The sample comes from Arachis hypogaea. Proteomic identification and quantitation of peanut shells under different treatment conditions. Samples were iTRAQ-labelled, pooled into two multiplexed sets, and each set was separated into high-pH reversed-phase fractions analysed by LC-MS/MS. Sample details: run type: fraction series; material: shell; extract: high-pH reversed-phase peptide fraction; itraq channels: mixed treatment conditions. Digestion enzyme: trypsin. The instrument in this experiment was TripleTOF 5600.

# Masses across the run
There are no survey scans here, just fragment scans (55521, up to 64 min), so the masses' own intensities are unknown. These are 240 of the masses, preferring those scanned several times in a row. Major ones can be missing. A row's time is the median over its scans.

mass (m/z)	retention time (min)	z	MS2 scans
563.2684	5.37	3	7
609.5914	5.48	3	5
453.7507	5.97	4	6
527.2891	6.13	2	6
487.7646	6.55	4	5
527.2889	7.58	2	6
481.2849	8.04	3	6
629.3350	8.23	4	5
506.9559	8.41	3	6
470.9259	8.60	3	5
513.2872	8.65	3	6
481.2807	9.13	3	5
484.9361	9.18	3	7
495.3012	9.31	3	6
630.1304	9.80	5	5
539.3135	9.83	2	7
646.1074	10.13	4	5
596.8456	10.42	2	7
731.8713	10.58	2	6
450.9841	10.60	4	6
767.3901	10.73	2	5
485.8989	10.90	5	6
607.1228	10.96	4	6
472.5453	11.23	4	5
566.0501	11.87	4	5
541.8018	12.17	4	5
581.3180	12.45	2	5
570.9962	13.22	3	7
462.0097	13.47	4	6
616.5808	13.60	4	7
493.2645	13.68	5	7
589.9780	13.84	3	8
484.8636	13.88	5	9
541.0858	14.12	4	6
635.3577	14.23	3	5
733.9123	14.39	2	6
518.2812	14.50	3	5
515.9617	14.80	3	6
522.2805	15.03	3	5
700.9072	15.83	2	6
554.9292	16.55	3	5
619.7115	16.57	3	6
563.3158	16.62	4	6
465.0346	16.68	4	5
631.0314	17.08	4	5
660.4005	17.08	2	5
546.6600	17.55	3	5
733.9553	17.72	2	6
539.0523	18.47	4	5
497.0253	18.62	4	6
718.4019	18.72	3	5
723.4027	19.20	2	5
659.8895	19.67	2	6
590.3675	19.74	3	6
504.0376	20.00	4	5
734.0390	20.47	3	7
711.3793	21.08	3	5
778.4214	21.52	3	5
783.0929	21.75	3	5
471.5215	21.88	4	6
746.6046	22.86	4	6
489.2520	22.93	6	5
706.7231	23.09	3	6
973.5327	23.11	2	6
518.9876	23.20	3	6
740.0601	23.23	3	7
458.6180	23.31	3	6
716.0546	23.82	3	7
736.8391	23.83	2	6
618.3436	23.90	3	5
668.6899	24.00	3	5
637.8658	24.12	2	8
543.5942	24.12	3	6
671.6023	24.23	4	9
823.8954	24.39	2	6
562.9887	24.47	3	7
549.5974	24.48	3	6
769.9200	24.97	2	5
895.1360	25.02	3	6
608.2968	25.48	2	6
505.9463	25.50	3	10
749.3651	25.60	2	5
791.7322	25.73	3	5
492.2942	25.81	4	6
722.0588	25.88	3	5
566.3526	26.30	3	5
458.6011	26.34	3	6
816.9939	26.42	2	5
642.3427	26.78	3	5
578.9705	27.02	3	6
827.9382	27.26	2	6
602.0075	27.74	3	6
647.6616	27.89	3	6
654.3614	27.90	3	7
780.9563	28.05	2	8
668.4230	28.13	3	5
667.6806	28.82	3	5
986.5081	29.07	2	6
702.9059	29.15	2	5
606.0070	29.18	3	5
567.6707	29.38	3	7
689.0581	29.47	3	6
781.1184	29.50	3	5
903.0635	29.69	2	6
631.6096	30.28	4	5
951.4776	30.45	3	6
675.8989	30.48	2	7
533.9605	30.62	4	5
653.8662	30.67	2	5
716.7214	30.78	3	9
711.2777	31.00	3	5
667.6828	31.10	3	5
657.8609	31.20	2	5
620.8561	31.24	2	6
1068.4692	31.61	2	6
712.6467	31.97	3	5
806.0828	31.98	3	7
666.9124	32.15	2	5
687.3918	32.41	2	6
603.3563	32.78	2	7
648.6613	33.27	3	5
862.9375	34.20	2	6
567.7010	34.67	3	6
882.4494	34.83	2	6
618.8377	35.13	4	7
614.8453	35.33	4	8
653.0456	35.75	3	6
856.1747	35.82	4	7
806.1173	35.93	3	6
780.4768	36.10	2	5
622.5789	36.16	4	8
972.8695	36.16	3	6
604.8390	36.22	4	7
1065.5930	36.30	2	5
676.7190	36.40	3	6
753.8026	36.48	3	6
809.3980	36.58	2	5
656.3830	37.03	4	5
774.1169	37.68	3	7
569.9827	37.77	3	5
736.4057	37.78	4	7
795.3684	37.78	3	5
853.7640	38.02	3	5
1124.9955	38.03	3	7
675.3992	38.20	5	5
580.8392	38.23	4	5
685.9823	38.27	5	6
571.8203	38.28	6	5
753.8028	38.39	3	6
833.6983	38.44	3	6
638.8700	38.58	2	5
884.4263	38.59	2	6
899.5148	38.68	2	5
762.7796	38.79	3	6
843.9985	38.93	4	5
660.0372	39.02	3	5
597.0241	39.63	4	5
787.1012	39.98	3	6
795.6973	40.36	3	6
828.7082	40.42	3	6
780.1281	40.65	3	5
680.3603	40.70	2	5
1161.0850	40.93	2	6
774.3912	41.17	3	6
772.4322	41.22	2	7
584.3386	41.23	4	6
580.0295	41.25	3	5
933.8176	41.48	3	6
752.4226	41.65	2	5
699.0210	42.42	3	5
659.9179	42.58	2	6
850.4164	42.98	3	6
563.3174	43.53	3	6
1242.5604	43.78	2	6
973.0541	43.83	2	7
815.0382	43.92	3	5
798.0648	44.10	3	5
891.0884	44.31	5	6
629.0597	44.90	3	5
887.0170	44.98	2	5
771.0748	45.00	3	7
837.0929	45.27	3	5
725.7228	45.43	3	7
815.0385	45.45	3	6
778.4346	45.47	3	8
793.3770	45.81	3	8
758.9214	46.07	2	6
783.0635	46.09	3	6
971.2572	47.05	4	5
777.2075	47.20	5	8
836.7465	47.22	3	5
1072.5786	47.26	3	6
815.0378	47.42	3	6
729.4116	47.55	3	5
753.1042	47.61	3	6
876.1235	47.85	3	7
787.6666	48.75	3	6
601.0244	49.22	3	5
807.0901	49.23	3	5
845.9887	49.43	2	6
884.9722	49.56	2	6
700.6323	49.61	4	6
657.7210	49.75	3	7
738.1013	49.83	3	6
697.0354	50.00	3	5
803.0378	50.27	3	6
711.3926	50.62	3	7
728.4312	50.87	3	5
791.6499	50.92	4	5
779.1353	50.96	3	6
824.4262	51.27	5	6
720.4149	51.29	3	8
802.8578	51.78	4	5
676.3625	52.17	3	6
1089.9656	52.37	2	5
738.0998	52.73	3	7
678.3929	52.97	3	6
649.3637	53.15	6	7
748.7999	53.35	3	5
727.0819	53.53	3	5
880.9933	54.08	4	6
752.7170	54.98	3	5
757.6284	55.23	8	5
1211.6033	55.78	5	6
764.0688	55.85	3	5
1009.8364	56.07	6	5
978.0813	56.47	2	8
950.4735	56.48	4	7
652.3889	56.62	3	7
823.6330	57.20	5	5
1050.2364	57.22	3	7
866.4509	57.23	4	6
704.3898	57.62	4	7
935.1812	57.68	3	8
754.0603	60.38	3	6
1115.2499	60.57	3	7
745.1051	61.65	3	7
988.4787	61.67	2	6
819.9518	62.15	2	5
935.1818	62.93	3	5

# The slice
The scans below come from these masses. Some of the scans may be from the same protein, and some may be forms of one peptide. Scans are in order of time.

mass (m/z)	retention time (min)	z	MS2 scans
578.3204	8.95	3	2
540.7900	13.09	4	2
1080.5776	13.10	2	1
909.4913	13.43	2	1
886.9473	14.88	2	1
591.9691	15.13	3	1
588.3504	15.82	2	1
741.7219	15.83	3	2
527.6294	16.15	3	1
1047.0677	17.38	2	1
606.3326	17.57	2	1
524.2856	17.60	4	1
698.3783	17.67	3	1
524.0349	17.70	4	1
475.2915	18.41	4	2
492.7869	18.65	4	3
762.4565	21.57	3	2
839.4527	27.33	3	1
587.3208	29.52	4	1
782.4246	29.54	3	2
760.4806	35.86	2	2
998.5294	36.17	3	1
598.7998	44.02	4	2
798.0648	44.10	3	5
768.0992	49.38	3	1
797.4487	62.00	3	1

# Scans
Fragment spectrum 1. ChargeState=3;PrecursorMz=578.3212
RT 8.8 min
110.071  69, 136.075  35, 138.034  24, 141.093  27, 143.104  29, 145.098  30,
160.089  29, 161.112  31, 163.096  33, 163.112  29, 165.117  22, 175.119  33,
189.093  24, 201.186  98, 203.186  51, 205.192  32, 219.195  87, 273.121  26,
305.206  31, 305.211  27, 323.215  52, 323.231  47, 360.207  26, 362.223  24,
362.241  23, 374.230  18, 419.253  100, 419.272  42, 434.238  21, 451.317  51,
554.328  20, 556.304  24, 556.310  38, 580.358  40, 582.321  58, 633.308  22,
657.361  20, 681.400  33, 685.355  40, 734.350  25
Hits:
1. (itraq8)-NYVTGNTVEK(itraq8)	highly likely
Annotated peaks:
y1	451.317
y2	580.358
b1	419.253
b2	582.321
a2	554.328
Y immonium	136.075
cleaved tag	305.211

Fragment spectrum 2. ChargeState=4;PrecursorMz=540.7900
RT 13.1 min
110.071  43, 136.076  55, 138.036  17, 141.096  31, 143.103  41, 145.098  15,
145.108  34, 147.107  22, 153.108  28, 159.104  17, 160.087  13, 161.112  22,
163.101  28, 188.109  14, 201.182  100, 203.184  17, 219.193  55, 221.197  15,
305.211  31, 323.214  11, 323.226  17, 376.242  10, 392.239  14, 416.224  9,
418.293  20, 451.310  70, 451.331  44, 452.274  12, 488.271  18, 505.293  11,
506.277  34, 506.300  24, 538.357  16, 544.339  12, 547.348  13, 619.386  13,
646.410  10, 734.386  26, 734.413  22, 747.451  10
Hits:
1. (itraq8)-SNLDPTIYGDQNSK(itraq8)	highly likely
Annotated peaks:
y1	451.310
b1	392.239
b2	506.277
b4	734.386
b2-H2O	488.271
Y immonium	136.076

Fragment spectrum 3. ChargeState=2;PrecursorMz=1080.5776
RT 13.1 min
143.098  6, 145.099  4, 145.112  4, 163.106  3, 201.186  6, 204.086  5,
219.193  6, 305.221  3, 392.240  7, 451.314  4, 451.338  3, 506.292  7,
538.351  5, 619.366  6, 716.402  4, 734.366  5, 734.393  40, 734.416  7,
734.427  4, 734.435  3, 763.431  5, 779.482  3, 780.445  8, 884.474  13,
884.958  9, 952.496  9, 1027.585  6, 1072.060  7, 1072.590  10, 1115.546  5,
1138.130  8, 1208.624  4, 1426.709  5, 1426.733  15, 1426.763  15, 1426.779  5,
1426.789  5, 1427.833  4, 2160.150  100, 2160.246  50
The same neutral mass as scan 2, in a different charge state and at about the same time. The peaks in common include that scan's b1, b4 and y1.
Hits:
1. (itraq8)-SNLDPTIYGDQNSK(itraq8)	almost certain
Annotated peaks:
y1	451.314
y2	538.351
y4	780.445
y6	952.496
y7	1115.546
y10	1426.763
y13^2+	884.958
b1	392.240
b2	506.292
b3	619.366
b4	734.393
b8	1208.624
y4-NH3	763.431
b4-H2O	716.402
b7-H2O	1027.585
p-NH3^2+	1072.060

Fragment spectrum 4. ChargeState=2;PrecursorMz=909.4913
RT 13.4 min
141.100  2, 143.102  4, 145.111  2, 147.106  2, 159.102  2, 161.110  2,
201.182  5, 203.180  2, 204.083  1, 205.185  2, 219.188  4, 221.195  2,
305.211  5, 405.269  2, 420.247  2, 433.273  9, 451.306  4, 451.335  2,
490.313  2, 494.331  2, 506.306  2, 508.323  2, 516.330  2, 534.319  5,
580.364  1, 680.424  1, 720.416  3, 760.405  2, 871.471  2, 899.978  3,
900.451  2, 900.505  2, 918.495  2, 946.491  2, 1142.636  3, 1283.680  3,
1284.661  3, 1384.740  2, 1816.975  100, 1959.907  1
Hits:
1. (itraq8)-QTPEWYQEK(itraq8) picked at isotope +1	about even
Annotated peaks:
y2	580.364
y4	871.471
y7	1283.680
b1	433.273
b2	534.319
b4	760.405
b5	946.491
a1	405.269
a5	918.495
p-H2O^2+	899.978
p	1816.975
cleaved tag	305.211

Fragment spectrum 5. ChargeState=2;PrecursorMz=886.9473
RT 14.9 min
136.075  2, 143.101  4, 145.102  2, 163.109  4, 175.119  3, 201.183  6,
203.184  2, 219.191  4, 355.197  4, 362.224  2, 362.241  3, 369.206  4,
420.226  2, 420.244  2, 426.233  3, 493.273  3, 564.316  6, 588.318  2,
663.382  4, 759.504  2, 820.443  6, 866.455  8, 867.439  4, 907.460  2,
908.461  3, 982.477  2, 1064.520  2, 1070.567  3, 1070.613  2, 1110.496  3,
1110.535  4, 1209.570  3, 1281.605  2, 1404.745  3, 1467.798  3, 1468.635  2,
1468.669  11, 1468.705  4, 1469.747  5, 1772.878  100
Hits:
1. (itraq8)-GMAVEDSSSPYGIR	highly likely
Annotated peaks:
y1	175.119
y10	1110.496
y11	1209.570
b1	362.241
b2	493.273
b3	564.316
b4	663.382
b6	907.460
y5-NH3	588.318
p	1772.878
Y immonium	136.075

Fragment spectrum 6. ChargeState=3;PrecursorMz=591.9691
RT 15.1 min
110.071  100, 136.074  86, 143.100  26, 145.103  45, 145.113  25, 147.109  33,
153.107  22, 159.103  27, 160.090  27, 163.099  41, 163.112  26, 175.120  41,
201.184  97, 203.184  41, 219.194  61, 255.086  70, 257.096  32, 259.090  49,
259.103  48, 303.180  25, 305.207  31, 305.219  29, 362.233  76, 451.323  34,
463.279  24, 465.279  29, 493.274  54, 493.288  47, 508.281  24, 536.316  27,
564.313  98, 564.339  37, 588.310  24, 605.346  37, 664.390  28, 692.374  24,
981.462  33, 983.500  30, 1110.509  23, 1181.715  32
Hits:
1. (itraq8)-GMAVEDSSSPYGIR picked at isotope +1	almost certain
Annotated peaks:
y1	175.120
y4	508.281
y5	605.346
y5^2+	303.180
y6	692.374
y9	981.462
y10	1110.509
b1	362.233
b2	493.274
b3	564.313
y5-NH3	588.310
a2	465.279
a3	536.316
Y immonium	136.074

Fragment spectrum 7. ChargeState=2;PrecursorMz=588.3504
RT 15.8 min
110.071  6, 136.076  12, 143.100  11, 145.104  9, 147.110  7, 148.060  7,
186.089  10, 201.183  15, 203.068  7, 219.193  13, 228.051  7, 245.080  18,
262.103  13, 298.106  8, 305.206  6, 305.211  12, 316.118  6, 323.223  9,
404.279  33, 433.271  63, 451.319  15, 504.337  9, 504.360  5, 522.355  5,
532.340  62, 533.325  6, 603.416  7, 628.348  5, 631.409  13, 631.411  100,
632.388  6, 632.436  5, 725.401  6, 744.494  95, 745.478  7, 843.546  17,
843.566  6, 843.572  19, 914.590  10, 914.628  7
Hits:
1. (itraq8)-QVVLVANE	almost certain
Annotated peaks:
y1	148.060
y2	262.103
b1	433.271
b2	532.340
b3	631.409
b4	744.494
b5	843.566
b6	914.590
y2-NH3	245.080
y3-NH3	316.118
a2	504.337
a3	603.416
AN internal	186.089
cleaved tag	305.211

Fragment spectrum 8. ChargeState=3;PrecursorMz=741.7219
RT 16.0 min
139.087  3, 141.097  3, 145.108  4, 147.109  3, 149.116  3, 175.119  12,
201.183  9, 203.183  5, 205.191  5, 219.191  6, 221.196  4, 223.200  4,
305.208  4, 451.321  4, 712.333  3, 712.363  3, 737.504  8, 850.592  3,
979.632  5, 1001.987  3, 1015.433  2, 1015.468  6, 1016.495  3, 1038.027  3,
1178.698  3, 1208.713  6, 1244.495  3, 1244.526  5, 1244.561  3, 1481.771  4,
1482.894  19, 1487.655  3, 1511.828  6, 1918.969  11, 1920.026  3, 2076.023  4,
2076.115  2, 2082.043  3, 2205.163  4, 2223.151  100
Hits:
1. (itraq8)-K(itraq8)LEGGDSSEFQFDR	highly likely
Annotated peaks:
y1	175.119
y5	712.333
y8	1015.433
y11	1244.526
b1	737.504
b2	850.592
b3	979.632
b6	1208.713
b9	1511.828
b13-NH3^2+	1016.495
p	2223.151

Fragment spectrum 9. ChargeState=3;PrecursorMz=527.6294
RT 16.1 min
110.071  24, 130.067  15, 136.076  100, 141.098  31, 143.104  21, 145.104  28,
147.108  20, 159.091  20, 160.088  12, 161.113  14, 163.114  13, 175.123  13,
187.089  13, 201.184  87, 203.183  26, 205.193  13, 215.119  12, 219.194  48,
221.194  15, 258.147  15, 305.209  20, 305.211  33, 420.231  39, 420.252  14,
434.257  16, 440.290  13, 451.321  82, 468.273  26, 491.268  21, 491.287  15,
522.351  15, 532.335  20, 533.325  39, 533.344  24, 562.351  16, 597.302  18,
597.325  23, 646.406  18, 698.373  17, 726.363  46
Hits:
1. (itraq8)-YEELYQK(itraq8)	highly likely
Annotated peaks:
y1	451.321
b1	468.273
b2	597.325
b3	726.363
y2-NH3	562.351
a3	698.373
Y immonium	136.076
cleaved tag	305.211

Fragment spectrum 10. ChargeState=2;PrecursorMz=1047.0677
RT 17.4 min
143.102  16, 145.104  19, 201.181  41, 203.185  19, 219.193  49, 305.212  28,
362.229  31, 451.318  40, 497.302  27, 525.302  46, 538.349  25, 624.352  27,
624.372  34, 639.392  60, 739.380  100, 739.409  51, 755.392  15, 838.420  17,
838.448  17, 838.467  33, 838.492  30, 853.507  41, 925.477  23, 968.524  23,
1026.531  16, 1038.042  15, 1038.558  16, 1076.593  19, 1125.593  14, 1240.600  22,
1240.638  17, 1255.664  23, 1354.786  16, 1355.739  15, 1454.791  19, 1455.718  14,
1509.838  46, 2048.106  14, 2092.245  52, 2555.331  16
Hits:
1. (itraq8)-GYVDVSTVDVDTSK(itraq8)	almost certain
Annotated peaks:
y1	451.318
y2	538.349
y3	639.392
y5	853.507
y6	968.524
y9	1255.664
b1	362.229
b2	525.302
b3	624.372
b4	739.380
b5	838.467
b6	925.477
b7	1026.531
b8	1125.593
b9	1240.638
a2	497.302
p-H2O^2+	1038.042
p-NH3^2+	1038.558
cleaved tag	305.212

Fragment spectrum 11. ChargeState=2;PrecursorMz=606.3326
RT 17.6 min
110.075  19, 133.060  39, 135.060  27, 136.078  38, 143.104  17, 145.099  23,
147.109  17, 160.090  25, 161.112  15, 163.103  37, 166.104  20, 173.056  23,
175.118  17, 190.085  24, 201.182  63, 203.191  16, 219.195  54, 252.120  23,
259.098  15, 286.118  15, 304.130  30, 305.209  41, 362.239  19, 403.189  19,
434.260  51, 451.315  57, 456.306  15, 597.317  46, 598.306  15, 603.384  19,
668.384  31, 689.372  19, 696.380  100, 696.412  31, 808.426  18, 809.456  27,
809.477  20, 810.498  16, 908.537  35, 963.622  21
Hits:
1. (itraq8)-EYVIVGGGN	almost certain
Annotated peaks:
y1	133.060
y2	190.085
y4	304.130
y5	403.189
b1	434.260
b2	597.317
b3	696.380
b4	809.477
b5	908.537
y2-NH3	173.056
a3	668.384
Y immonium	136.078
cleaved tag	305.209

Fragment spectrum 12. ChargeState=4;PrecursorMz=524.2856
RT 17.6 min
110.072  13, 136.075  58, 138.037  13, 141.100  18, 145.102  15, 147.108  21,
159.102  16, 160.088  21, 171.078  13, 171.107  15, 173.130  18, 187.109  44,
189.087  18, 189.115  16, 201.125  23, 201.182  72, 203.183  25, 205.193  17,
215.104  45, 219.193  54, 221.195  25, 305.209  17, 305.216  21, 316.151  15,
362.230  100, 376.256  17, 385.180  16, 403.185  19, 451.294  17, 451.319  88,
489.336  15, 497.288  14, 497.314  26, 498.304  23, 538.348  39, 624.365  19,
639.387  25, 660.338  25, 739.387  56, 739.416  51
Hits:
1. (itraq8)-GYVDVSTVDVDTSK(itraq8) picked at isotope +1	more likely than not
Annotated peaks:
y1	451.319
y2	538.348
y3	639.387
b1	362.230
b3	624.365
b4	739.387
TVD internal	316.151
Y immonium	136.075
cleaved tag	305.209

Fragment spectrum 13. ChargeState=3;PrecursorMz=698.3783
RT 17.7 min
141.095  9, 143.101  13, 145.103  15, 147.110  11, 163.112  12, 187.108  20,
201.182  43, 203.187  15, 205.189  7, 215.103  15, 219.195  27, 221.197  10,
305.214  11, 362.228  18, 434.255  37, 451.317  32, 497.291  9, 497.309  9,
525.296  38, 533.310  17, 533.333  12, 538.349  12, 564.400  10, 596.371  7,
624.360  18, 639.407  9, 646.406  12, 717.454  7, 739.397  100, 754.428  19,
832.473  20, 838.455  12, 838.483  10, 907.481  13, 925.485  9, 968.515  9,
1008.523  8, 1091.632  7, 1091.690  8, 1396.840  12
The same neutral mass as scan 10, at another charge and at about the same time. Shared peaks include scan 10's b3, b4, b5, b6, y1, y2, y3 and y6.
Hits:
1. (itraq8)-GYVDVSTVDVDTSK(itraq8)	almost certain
Annotated peaks:
y1	451.317
y2	538.349
y3	639.407
y4	754.428
y6	968.515
b1	362.228
b2	525.296
b3	624.360
b4	739.397
b5	838.455
b6	925.485
b6-H2O	907.481
b7-H2O	1008.523
a2	497.309
a3	596.371
VS internal	187.108
VD internal	215.103
cleaved tag	305.214

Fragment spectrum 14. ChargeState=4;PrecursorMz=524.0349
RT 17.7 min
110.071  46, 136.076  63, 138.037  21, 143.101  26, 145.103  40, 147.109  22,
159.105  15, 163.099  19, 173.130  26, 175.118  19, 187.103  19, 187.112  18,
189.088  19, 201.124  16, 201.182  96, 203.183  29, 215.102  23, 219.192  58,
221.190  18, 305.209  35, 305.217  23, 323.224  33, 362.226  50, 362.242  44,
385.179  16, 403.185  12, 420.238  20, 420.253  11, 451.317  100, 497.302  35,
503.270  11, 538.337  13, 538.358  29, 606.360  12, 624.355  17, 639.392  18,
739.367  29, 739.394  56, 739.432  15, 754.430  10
Same neutral mass as scan 13, at another charge and at about the same time. The peaks in common include that scan's b3, b4, y1, y2, y3 and y4.
Hits:
1. (itraq8)-GYVDVSTVDVDTSK(itraq8)	highly likely
Annotated peaks:
y1	451.317
y2	538.358
y3	639.392
y4	754.430
b3	624.355
b4	739.394
b3-H2O	606.360
a2	497.302
DVST internal	403.185
Y immonium	136.076

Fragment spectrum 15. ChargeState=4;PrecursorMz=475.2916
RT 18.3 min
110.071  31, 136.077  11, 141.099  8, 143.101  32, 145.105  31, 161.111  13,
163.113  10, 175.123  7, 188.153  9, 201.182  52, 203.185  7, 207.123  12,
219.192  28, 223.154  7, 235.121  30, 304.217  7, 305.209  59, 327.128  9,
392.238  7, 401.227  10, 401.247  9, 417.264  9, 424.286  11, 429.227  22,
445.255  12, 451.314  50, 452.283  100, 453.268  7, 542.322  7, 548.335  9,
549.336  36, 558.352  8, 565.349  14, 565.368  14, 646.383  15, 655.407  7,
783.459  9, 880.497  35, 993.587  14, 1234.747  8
Hits:
1. (itraq8)-FPPPHIIQVNK(itraq8)	almost certain
Annotated peaks:
y1	451.314
y2	565.368
b1	452.283
b2	549.336
b3	646.383
b5	880.497
b6	993.587
b8	1234.747
y2-NH3	548.335
a1	424.286
PH-CO internal	207.123
PH internal	235.121
PPPH internal	429.227
PPHI internal	445.255
H immonium	110.071

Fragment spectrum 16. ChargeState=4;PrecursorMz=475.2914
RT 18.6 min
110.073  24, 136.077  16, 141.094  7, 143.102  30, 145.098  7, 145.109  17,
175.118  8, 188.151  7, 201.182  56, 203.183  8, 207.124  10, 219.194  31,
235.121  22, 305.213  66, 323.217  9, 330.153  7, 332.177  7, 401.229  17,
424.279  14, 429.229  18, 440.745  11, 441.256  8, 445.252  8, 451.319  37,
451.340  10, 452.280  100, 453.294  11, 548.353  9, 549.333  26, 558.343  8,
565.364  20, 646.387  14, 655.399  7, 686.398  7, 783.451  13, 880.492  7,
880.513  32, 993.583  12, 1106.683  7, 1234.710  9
Same precursor as scan 15 and at about the same time. The peaks in common include scan 15's b1, b2, b3, b5, b6, y1 and y2.
Hits:
1. (itraq8)-FPPPHIIQVNK(itraq8)	almost certain
Annotated peaks:
y1	451.319
y2	565.364
y5^2+	453.294
b1	452.280
b2	549.333
b3	646.387
b5	880.492
b5^2+	440.745
b6	993.583
b7	1106.683
b8	1234.710
a1	424.279
PPHII internal	558.343
PPHIIQ internal	686.398
H immonium	110.073
cleaved tag	305.213

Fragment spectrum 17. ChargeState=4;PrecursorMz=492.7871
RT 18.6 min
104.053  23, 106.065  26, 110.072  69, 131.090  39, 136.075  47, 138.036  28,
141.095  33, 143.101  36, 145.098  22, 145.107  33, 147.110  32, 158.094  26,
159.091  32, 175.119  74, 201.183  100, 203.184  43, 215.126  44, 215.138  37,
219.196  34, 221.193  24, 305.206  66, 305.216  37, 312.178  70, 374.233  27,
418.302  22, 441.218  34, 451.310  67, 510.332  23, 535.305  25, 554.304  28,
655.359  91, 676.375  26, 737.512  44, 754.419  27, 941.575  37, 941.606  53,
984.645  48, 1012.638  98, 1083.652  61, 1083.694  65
Hits:
1. (itraq8)-K(itraq8)FGAAMVTLEHR	almost certain
Annotated peaks:
y1	175.119
y2	312.178
y3	441.218
y4	554.304
y5	655.359
y6	754.419
b1	737.512
b3	941.606
b4	1012.638
y1-NH3	158.094
a4	984.645
TL internal	215.138
M immonium	104.053
H immonium	110.072

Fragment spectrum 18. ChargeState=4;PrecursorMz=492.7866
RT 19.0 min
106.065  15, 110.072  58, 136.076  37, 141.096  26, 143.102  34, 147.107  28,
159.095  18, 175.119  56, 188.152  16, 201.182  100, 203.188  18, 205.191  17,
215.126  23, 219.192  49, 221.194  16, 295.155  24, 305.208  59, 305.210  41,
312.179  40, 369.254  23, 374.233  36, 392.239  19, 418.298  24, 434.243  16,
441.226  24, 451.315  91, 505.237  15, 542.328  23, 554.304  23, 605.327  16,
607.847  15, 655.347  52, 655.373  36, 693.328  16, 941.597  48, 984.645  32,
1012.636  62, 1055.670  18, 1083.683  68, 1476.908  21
The same precursor as scan 17 and at about the same time. Recurring here: scan 17's b3, b4, y1, y2, y3, y4 and y5.
Hits:
1. (itraq8)-K(itraq8)FGAAMVTLEHR	almost certain
Annotated peaks:
y1	175.119
y2	312.179
y3	441.226
y4	554.304
y5	655.347
b1^2+	369.254
b3	941.597
b4	1012.636
b5	1083.683
y2-NH3	295.155
a4	984.645
H immonium	110.072
cleaved tag	305.210

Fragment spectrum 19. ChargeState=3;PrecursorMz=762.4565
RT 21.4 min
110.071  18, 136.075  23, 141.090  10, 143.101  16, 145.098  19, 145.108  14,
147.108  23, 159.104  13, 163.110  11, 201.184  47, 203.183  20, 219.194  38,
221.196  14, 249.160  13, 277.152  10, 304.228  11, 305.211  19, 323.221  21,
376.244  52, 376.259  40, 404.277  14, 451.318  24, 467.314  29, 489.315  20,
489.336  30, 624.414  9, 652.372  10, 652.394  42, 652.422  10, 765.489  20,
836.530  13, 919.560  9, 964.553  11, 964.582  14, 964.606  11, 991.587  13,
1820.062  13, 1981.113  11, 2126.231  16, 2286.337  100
Hits:
1. (itraq8)-ATPLFVESPSVRVFK(itraq8)	less likely
2. (itraq8)-AAEERAAALK(itraq8)ASGK(itraq8)	less likely
Another sequence also explains some of the peaks.
Annotated peaks, taking the likeliest candidate:
y1	451.318
b1	376.244
y4-NH3	836.530
cleaved tag	305.211

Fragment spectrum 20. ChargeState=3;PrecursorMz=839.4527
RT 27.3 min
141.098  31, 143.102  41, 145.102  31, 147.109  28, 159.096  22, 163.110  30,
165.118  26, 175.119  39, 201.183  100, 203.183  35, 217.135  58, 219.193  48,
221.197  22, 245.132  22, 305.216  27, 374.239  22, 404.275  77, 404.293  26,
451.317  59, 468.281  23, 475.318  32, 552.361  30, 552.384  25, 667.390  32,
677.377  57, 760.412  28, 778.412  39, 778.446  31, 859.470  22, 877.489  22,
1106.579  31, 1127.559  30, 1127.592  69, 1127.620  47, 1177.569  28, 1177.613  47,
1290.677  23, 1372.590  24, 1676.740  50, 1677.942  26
Hits:
1. (itraq8)-VASDTVGN(deam)GALVPFSEDTK(itraq8)	highly likely
Annotated peaks:
y1	451.317
y2	552.361
y3	667.390
y7	1127.592
b1	404.275
b2	475.318
b4	677.377
b5	778.412
b6	877.489
b9	1106.579
b10	1177.613
b11	1290.677
b5-H2O	760.412
b6-H2O	859.470

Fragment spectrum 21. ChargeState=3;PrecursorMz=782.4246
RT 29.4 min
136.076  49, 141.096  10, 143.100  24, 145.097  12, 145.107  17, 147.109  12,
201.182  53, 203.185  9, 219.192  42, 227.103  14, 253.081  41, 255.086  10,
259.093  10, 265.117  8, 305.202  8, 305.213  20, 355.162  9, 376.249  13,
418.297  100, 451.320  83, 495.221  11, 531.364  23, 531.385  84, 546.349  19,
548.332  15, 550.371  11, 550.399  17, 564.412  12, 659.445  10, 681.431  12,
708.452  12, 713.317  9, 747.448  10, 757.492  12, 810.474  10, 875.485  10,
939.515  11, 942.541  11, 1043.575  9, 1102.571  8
Hits:
1. (itraq8)-LLPEQGTAEYEEMVK(itraq8)	almost certain
Annotated peaks:
y1	451.320
y3	681.431
y4	810.474
y5	939.515
y6	1102.571
b1	418.297
b2	531.385
PE internal	227.103
EE internal	259.093
PEQ internal	355.162
Y immonium	136.076
cleaved tag	305.213

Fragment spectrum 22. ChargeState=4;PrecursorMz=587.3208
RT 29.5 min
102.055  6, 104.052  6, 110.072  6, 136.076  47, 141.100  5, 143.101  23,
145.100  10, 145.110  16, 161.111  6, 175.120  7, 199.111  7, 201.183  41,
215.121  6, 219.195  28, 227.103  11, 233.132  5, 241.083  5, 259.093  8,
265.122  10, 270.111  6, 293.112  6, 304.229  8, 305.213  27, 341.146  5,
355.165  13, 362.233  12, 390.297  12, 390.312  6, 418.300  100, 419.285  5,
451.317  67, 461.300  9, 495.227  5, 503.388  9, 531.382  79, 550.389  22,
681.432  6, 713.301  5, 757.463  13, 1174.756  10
Hits:
1. (itraq8)-LLPEQGTAEYEEMVK(itraq8) picked at isotope +1	highly likely
Annotated peaks:
y1	451.317
y2	550.389
y3	681.432
b1	418.300
b2	531.382
b4	757.463
a1	390.297
a2	503.388
PE-CO internal	199.111
PE internal	227.103
EE-H2O internal	241.083
EE internal	259.093
EY internal	293.112
PEQ internal	355.165
E immonium	102.055
M immonium	104.052
Y immonium	136.076
cleaved tag	305.213

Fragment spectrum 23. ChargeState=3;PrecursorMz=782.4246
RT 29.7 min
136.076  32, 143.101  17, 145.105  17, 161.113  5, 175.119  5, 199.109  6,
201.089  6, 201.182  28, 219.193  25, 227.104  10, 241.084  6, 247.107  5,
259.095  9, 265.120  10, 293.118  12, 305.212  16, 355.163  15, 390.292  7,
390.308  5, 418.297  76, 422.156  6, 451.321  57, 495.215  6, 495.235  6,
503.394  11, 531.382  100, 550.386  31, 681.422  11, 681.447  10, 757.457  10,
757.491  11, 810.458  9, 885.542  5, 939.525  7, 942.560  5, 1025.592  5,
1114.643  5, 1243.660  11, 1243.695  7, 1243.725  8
Same precursor as scan 21 and at about the same time. Shared peaks include scan 21's b1, b2, y1, y3, y4 and y5.
Hits:
1. (itraq8)-LLPEQGTAEYEEMVK(itraq8)	almost certain
Annotated peaks:
y1	451.321
y2	550.386
y3	681.422
y4	810.458
y5	939.525
b1	418.297
b2	531.382
b4	757.491
b5	885.542
b6	942.560
b8	1114.643
b9	1243.695
b7-H2O	1025.592
a1	390.308
a2	503.394
PE-CO internal	199.109
AE internal	201.089
PE internal	227.104
EE-H2O internal	241.084
EE internal	259.095
PEQ internal	355.163
EYE internal	422.156
Y immonium	136.076
cleaved tag	305.212

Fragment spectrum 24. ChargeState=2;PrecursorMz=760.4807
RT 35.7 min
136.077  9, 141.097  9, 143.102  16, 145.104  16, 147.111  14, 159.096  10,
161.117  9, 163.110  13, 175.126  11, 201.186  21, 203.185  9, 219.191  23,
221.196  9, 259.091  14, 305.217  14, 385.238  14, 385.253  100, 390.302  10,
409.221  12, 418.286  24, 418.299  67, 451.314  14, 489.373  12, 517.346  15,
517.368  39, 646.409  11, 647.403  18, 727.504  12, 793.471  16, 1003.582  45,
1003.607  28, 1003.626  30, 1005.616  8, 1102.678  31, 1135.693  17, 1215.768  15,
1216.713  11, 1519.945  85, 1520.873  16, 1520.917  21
Hits:
1. (itraq8)-LVPLPPVDPLR	highly likely
Annotated peaks:
y3	385.253
y7	793.471
y9	1003.582
y10	1102.678
b1	418.299
b2	517.368
b4	727.504
b8	1135.693
a1	390.302
a2	489.373

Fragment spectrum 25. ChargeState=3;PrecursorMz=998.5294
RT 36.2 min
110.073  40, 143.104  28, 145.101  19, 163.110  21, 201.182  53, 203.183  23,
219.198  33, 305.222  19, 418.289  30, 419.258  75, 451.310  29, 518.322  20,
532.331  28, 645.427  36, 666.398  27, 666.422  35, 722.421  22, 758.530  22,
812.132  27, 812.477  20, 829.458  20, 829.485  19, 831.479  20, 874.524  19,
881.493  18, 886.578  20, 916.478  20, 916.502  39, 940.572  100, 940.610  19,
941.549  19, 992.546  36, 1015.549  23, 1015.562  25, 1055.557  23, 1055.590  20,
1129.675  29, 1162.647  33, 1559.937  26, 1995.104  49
Hits:
1. (itraq8)-NVFGHGVFPEVDATNLYYGGTK(itraq8)	highly likely
Annotated peaks:
y1	451.310
y4	666.398
y5	829.485
y6	992.546
y14^2+	916.478
b1	419.258
b2	518.322
b4	722.421
b6	916.502
b7	1015.562
b8	1162.647
H immonium	110.073

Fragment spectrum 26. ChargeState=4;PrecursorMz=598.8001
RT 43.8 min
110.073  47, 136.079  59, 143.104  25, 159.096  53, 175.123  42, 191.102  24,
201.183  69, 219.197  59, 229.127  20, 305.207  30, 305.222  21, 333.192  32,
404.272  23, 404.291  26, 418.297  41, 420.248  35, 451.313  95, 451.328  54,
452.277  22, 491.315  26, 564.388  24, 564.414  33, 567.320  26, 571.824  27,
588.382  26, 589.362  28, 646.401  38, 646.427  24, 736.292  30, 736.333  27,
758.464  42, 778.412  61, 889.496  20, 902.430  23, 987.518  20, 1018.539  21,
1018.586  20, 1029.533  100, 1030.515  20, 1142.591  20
Hits:
1. (itraq8)-IVEHMDLWLSQC(cam)QDTGR	highly likely
Annotated peaks:
y3	333.192
y6	736.292
b1	418.297
b3	646.401
b6	1029.533
b14^2+	1030.515
H immonium	110.073

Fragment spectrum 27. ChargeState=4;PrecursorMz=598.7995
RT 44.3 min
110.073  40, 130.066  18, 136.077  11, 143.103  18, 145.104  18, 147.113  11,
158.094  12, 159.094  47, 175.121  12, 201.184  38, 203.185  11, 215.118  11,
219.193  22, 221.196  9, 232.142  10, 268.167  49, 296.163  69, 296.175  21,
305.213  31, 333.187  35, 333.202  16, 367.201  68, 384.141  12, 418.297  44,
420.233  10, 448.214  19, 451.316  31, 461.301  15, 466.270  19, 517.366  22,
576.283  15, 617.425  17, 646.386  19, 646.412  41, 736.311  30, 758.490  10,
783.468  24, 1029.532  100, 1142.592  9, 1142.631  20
The same precursor as scan 26. Recurring here: that scan's b1, b3, b6 and y3.
Hits:
1. (itraq8)-IVEHMDLWLSQC(cam)QDTGR	almost certain
Annotated peaks:
y1	175.121
y2	232.142
y3	333.187
y4	448.214
y5	576.283
y6	736.311
b1	418.297
b2	517.366
b3	646.412
b4	783.468
b6	1029.532
b7	1142.631
y1-NH3	158.094
H immonium	110.073
W immonium	159.094
cleaved tag	305.213

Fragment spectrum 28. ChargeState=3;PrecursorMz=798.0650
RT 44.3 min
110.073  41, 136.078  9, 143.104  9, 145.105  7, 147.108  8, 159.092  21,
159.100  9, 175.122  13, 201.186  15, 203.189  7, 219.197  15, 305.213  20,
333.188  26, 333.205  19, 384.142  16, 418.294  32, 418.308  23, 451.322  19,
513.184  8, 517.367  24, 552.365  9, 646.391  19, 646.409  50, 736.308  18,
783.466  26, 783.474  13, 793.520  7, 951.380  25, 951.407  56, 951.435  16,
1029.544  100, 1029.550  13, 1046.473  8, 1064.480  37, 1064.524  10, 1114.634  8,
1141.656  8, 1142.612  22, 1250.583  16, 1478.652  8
The same neutral mass as scan 26, at another charge. Recurring here: scan 26's b1, b3, b6, y3 and y6.
Hits:
1. (itraq8)-IVEHMDLWLSQC(cam)QDTGR	almost certain
Annotated peaks:
y1	175.122
y3	333.188
y6	736.308
y8	951.407
y9	1064.480
y10	1250.583
y12	1478.652
b1	418.294
b2	517.367
b3	646.409
b4	783.466
b6	1029.544
b7	1142.612
y9-H2O	1046.473
H immonium	110.073
W immonium	159.092
cleaved tag	305.213

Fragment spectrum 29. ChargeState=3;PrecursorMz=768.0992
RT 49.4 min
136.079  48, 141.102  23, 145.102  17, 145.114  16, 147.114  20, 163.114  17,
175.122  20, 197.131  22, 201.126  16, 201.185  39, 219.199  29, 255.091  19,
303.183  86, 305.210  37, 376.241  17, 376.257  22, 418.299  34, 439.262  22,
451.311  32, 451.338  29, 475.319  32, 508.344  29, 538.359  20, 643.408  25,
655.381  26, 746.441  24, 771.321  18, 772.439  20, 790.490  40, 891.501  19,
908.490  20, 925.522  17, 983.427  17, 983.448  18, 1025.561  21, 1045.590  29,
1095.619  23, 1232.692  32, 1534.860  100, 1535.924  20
Hits:
1. (itraq8)-M(ox)PK(itraq8)EAC(cam)LTVRTSGAR picked at isotope +1	less likely
2. (itraq8)-N(deam)LYETVAPLLDIM(ox)GK(itraq8)	less likely
Another sequence also explains some of the peaks.
Annotated peaks, taking the likeliest candidate:
y3	303.183
y7	746.441
y14^2+	925.522

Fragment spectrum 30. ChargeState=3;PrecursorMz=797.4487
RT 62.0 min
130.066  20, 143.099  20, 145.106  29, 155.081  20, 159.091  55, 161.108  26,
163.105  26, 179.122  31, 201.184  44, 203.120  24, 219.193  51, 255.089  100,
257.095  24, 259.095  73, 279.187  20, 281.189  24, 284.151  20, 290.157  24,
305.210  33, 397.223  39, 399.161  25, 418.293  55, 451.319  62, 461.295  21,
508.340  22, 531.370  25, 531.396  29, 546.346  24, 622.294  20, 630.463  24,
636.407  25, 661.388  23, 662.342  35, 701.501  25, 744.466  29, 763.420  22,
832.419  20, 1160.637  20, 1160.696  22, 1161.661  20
Hits: unassigned

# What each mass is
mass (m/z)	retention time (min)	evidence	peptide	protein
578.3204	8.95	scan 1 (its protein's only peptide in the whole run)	(itraq8)-NYVTGNTVEK(itraq8)	Elongation factor P (A0A444ZKS3) (rests on one peptide)
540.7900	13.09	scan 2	(itraq8)-SNLDPTIYGDQNSK(itraq8)	Pnlox2
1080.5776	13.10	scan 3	(itraq8)-SNLDPTIYGDQNSK(itraq8)	Pnlox2
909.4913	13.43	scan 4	(itraq8)-QTPEWYQEK(itraq8) picked at isotope +1 (uncertain)	monodehydroascorbate reductase (NADH) (A0A444ZZ66), if the peptide is right
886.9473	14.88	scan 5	(itraq8)-GMAVEDSSSPYGIR	Pnlox2
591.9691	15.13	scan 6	(itraq8)-GMAVEDSSSPYGIR picked at isotope +1	Pnlox2
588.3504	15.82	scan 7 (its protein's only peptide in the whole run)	(itraq8)-QVVLVANE	2-alkenal reductase (NADP(+)-dependent) (A0A444XUB9) (rests on one peptide)
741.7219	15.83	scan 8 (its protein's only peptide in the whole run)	(itraq8)-K(itraq8)LEGGDSSEFQFDR	Phytocyanin domain-containing protein (A0A445BYP8) (rests on one peptide)
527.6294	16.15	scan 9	(itraq8)-YEELYQK(itraq8)	monodehydroascorbate reductase (NADH) (A0A444ZZ66)
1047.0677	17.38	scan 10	(itraq8)-GYVDVSTVDVDTSK(itraq8)	Glyoxylate/succinic semialdehyde reductase (A0A445BUV7)
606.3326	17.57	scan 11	(itraq8)-EYVIVGGGN	monodehydroascorbate reductase (NADH) (A0A444ZZ66)
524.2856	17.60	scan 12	(itraq8)-GYVDVSTVDVDTSK(itraq8) picked at isotope +1 (uncertain)	Glyoxylate/succinic semialdehyde reductase (A0A445BUV7), if the peptide is right
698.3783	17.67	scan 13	(itraq8)-GYVDVSTVDVDTSK(itraq8)	Glyoxylate/succinic semialdehyde reductase (A0A445BUV7)
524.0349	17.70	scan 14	(itraq8)-GYVDVSTVDVDTSK(itraq8)	Glyoxylate/succinic semialdehyde reductase (A0A445BUV7)
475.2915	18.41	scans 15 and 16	(itraq8)-FPPPHIIQVNK(itraq8)	Pnlox2
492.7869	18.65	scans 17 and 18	(itraq8)-K(itraq8)FGAAMVTLEHR	Serine protease (A0A444XVD8)
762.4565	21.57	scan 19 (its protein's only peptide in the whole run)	(itraq8)-ATPLFVESPSVRVFK(itraq8) (only a guess)	Uncharacterized protein (A0A444X2E9), if the peptide is right (rests on one peptide)
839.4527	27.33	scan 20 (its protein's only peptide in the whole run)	(itraq8)-VASDTVGN(deam)GALVPFSEDTK(itraq8)	Nuclear pore complex protein Nup85 (A0A444YUB1) (rests on one peptide)
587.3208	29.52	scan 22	(itraq8)-LLPEQGTAEYEEMVK(itraq8) picked at isotope +1	Pnlox2
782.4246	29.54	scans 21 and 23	(itraq8)-LLPEQGTAEYEEMVK(itraq8)	Pnlox2
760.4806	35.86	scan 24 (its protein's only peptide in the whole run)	(itraq8)-LVPLPPVDPLR	Amine oxidase (A0A445AAM6) (rests on one peptide)
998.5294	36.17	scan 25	(itraq8)-NVFGHGVFPEVDATNLYYGGTK(itraq8)	Serine protease (A0A444XVD8)
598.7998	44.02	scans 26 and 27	(itraq8)-IVEHMDLWLSQC(cam)QDTGR	Serine protease (A0A444XVD8)
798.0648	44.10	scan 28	(itraq8)-IVEHMDLWLSQC(cam)QDTGR	Serine protease (A0A444XVD8)
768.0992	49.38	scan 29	(itraq8)-M(ox)PK(itraq8)EAC(cam)LTVRTSGAR picked at isotope +1 (only a guess)	-
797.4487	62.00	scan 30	unassigned	-

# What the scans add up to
- Scans 2, 3, 5, 6, 15, 16, 21, 22 and 23: 4 peptides of Lipoxygenase (Pnlox2, Q4JME7). These scans cover residues 353-363, 395-408, 614-627 and 739-753 of its 863 residues.
- Scans 9 and 11: 2 peptides of monodehydroascorbate reductase (NADH) (Ahy_B03g064228, A0A444ZZ66). These scans cover residues 62-70 and 264-270 of its 497 residues. Scan 4 may belong here too.
- Scans 17, 18, 25, 26, 27 and 28: 3 peptides of Serine protease (Ahy_B09g099666, A0A444XVD8). These scans cover residues 110-121, 415-436 and 512-528 of its 531 residues.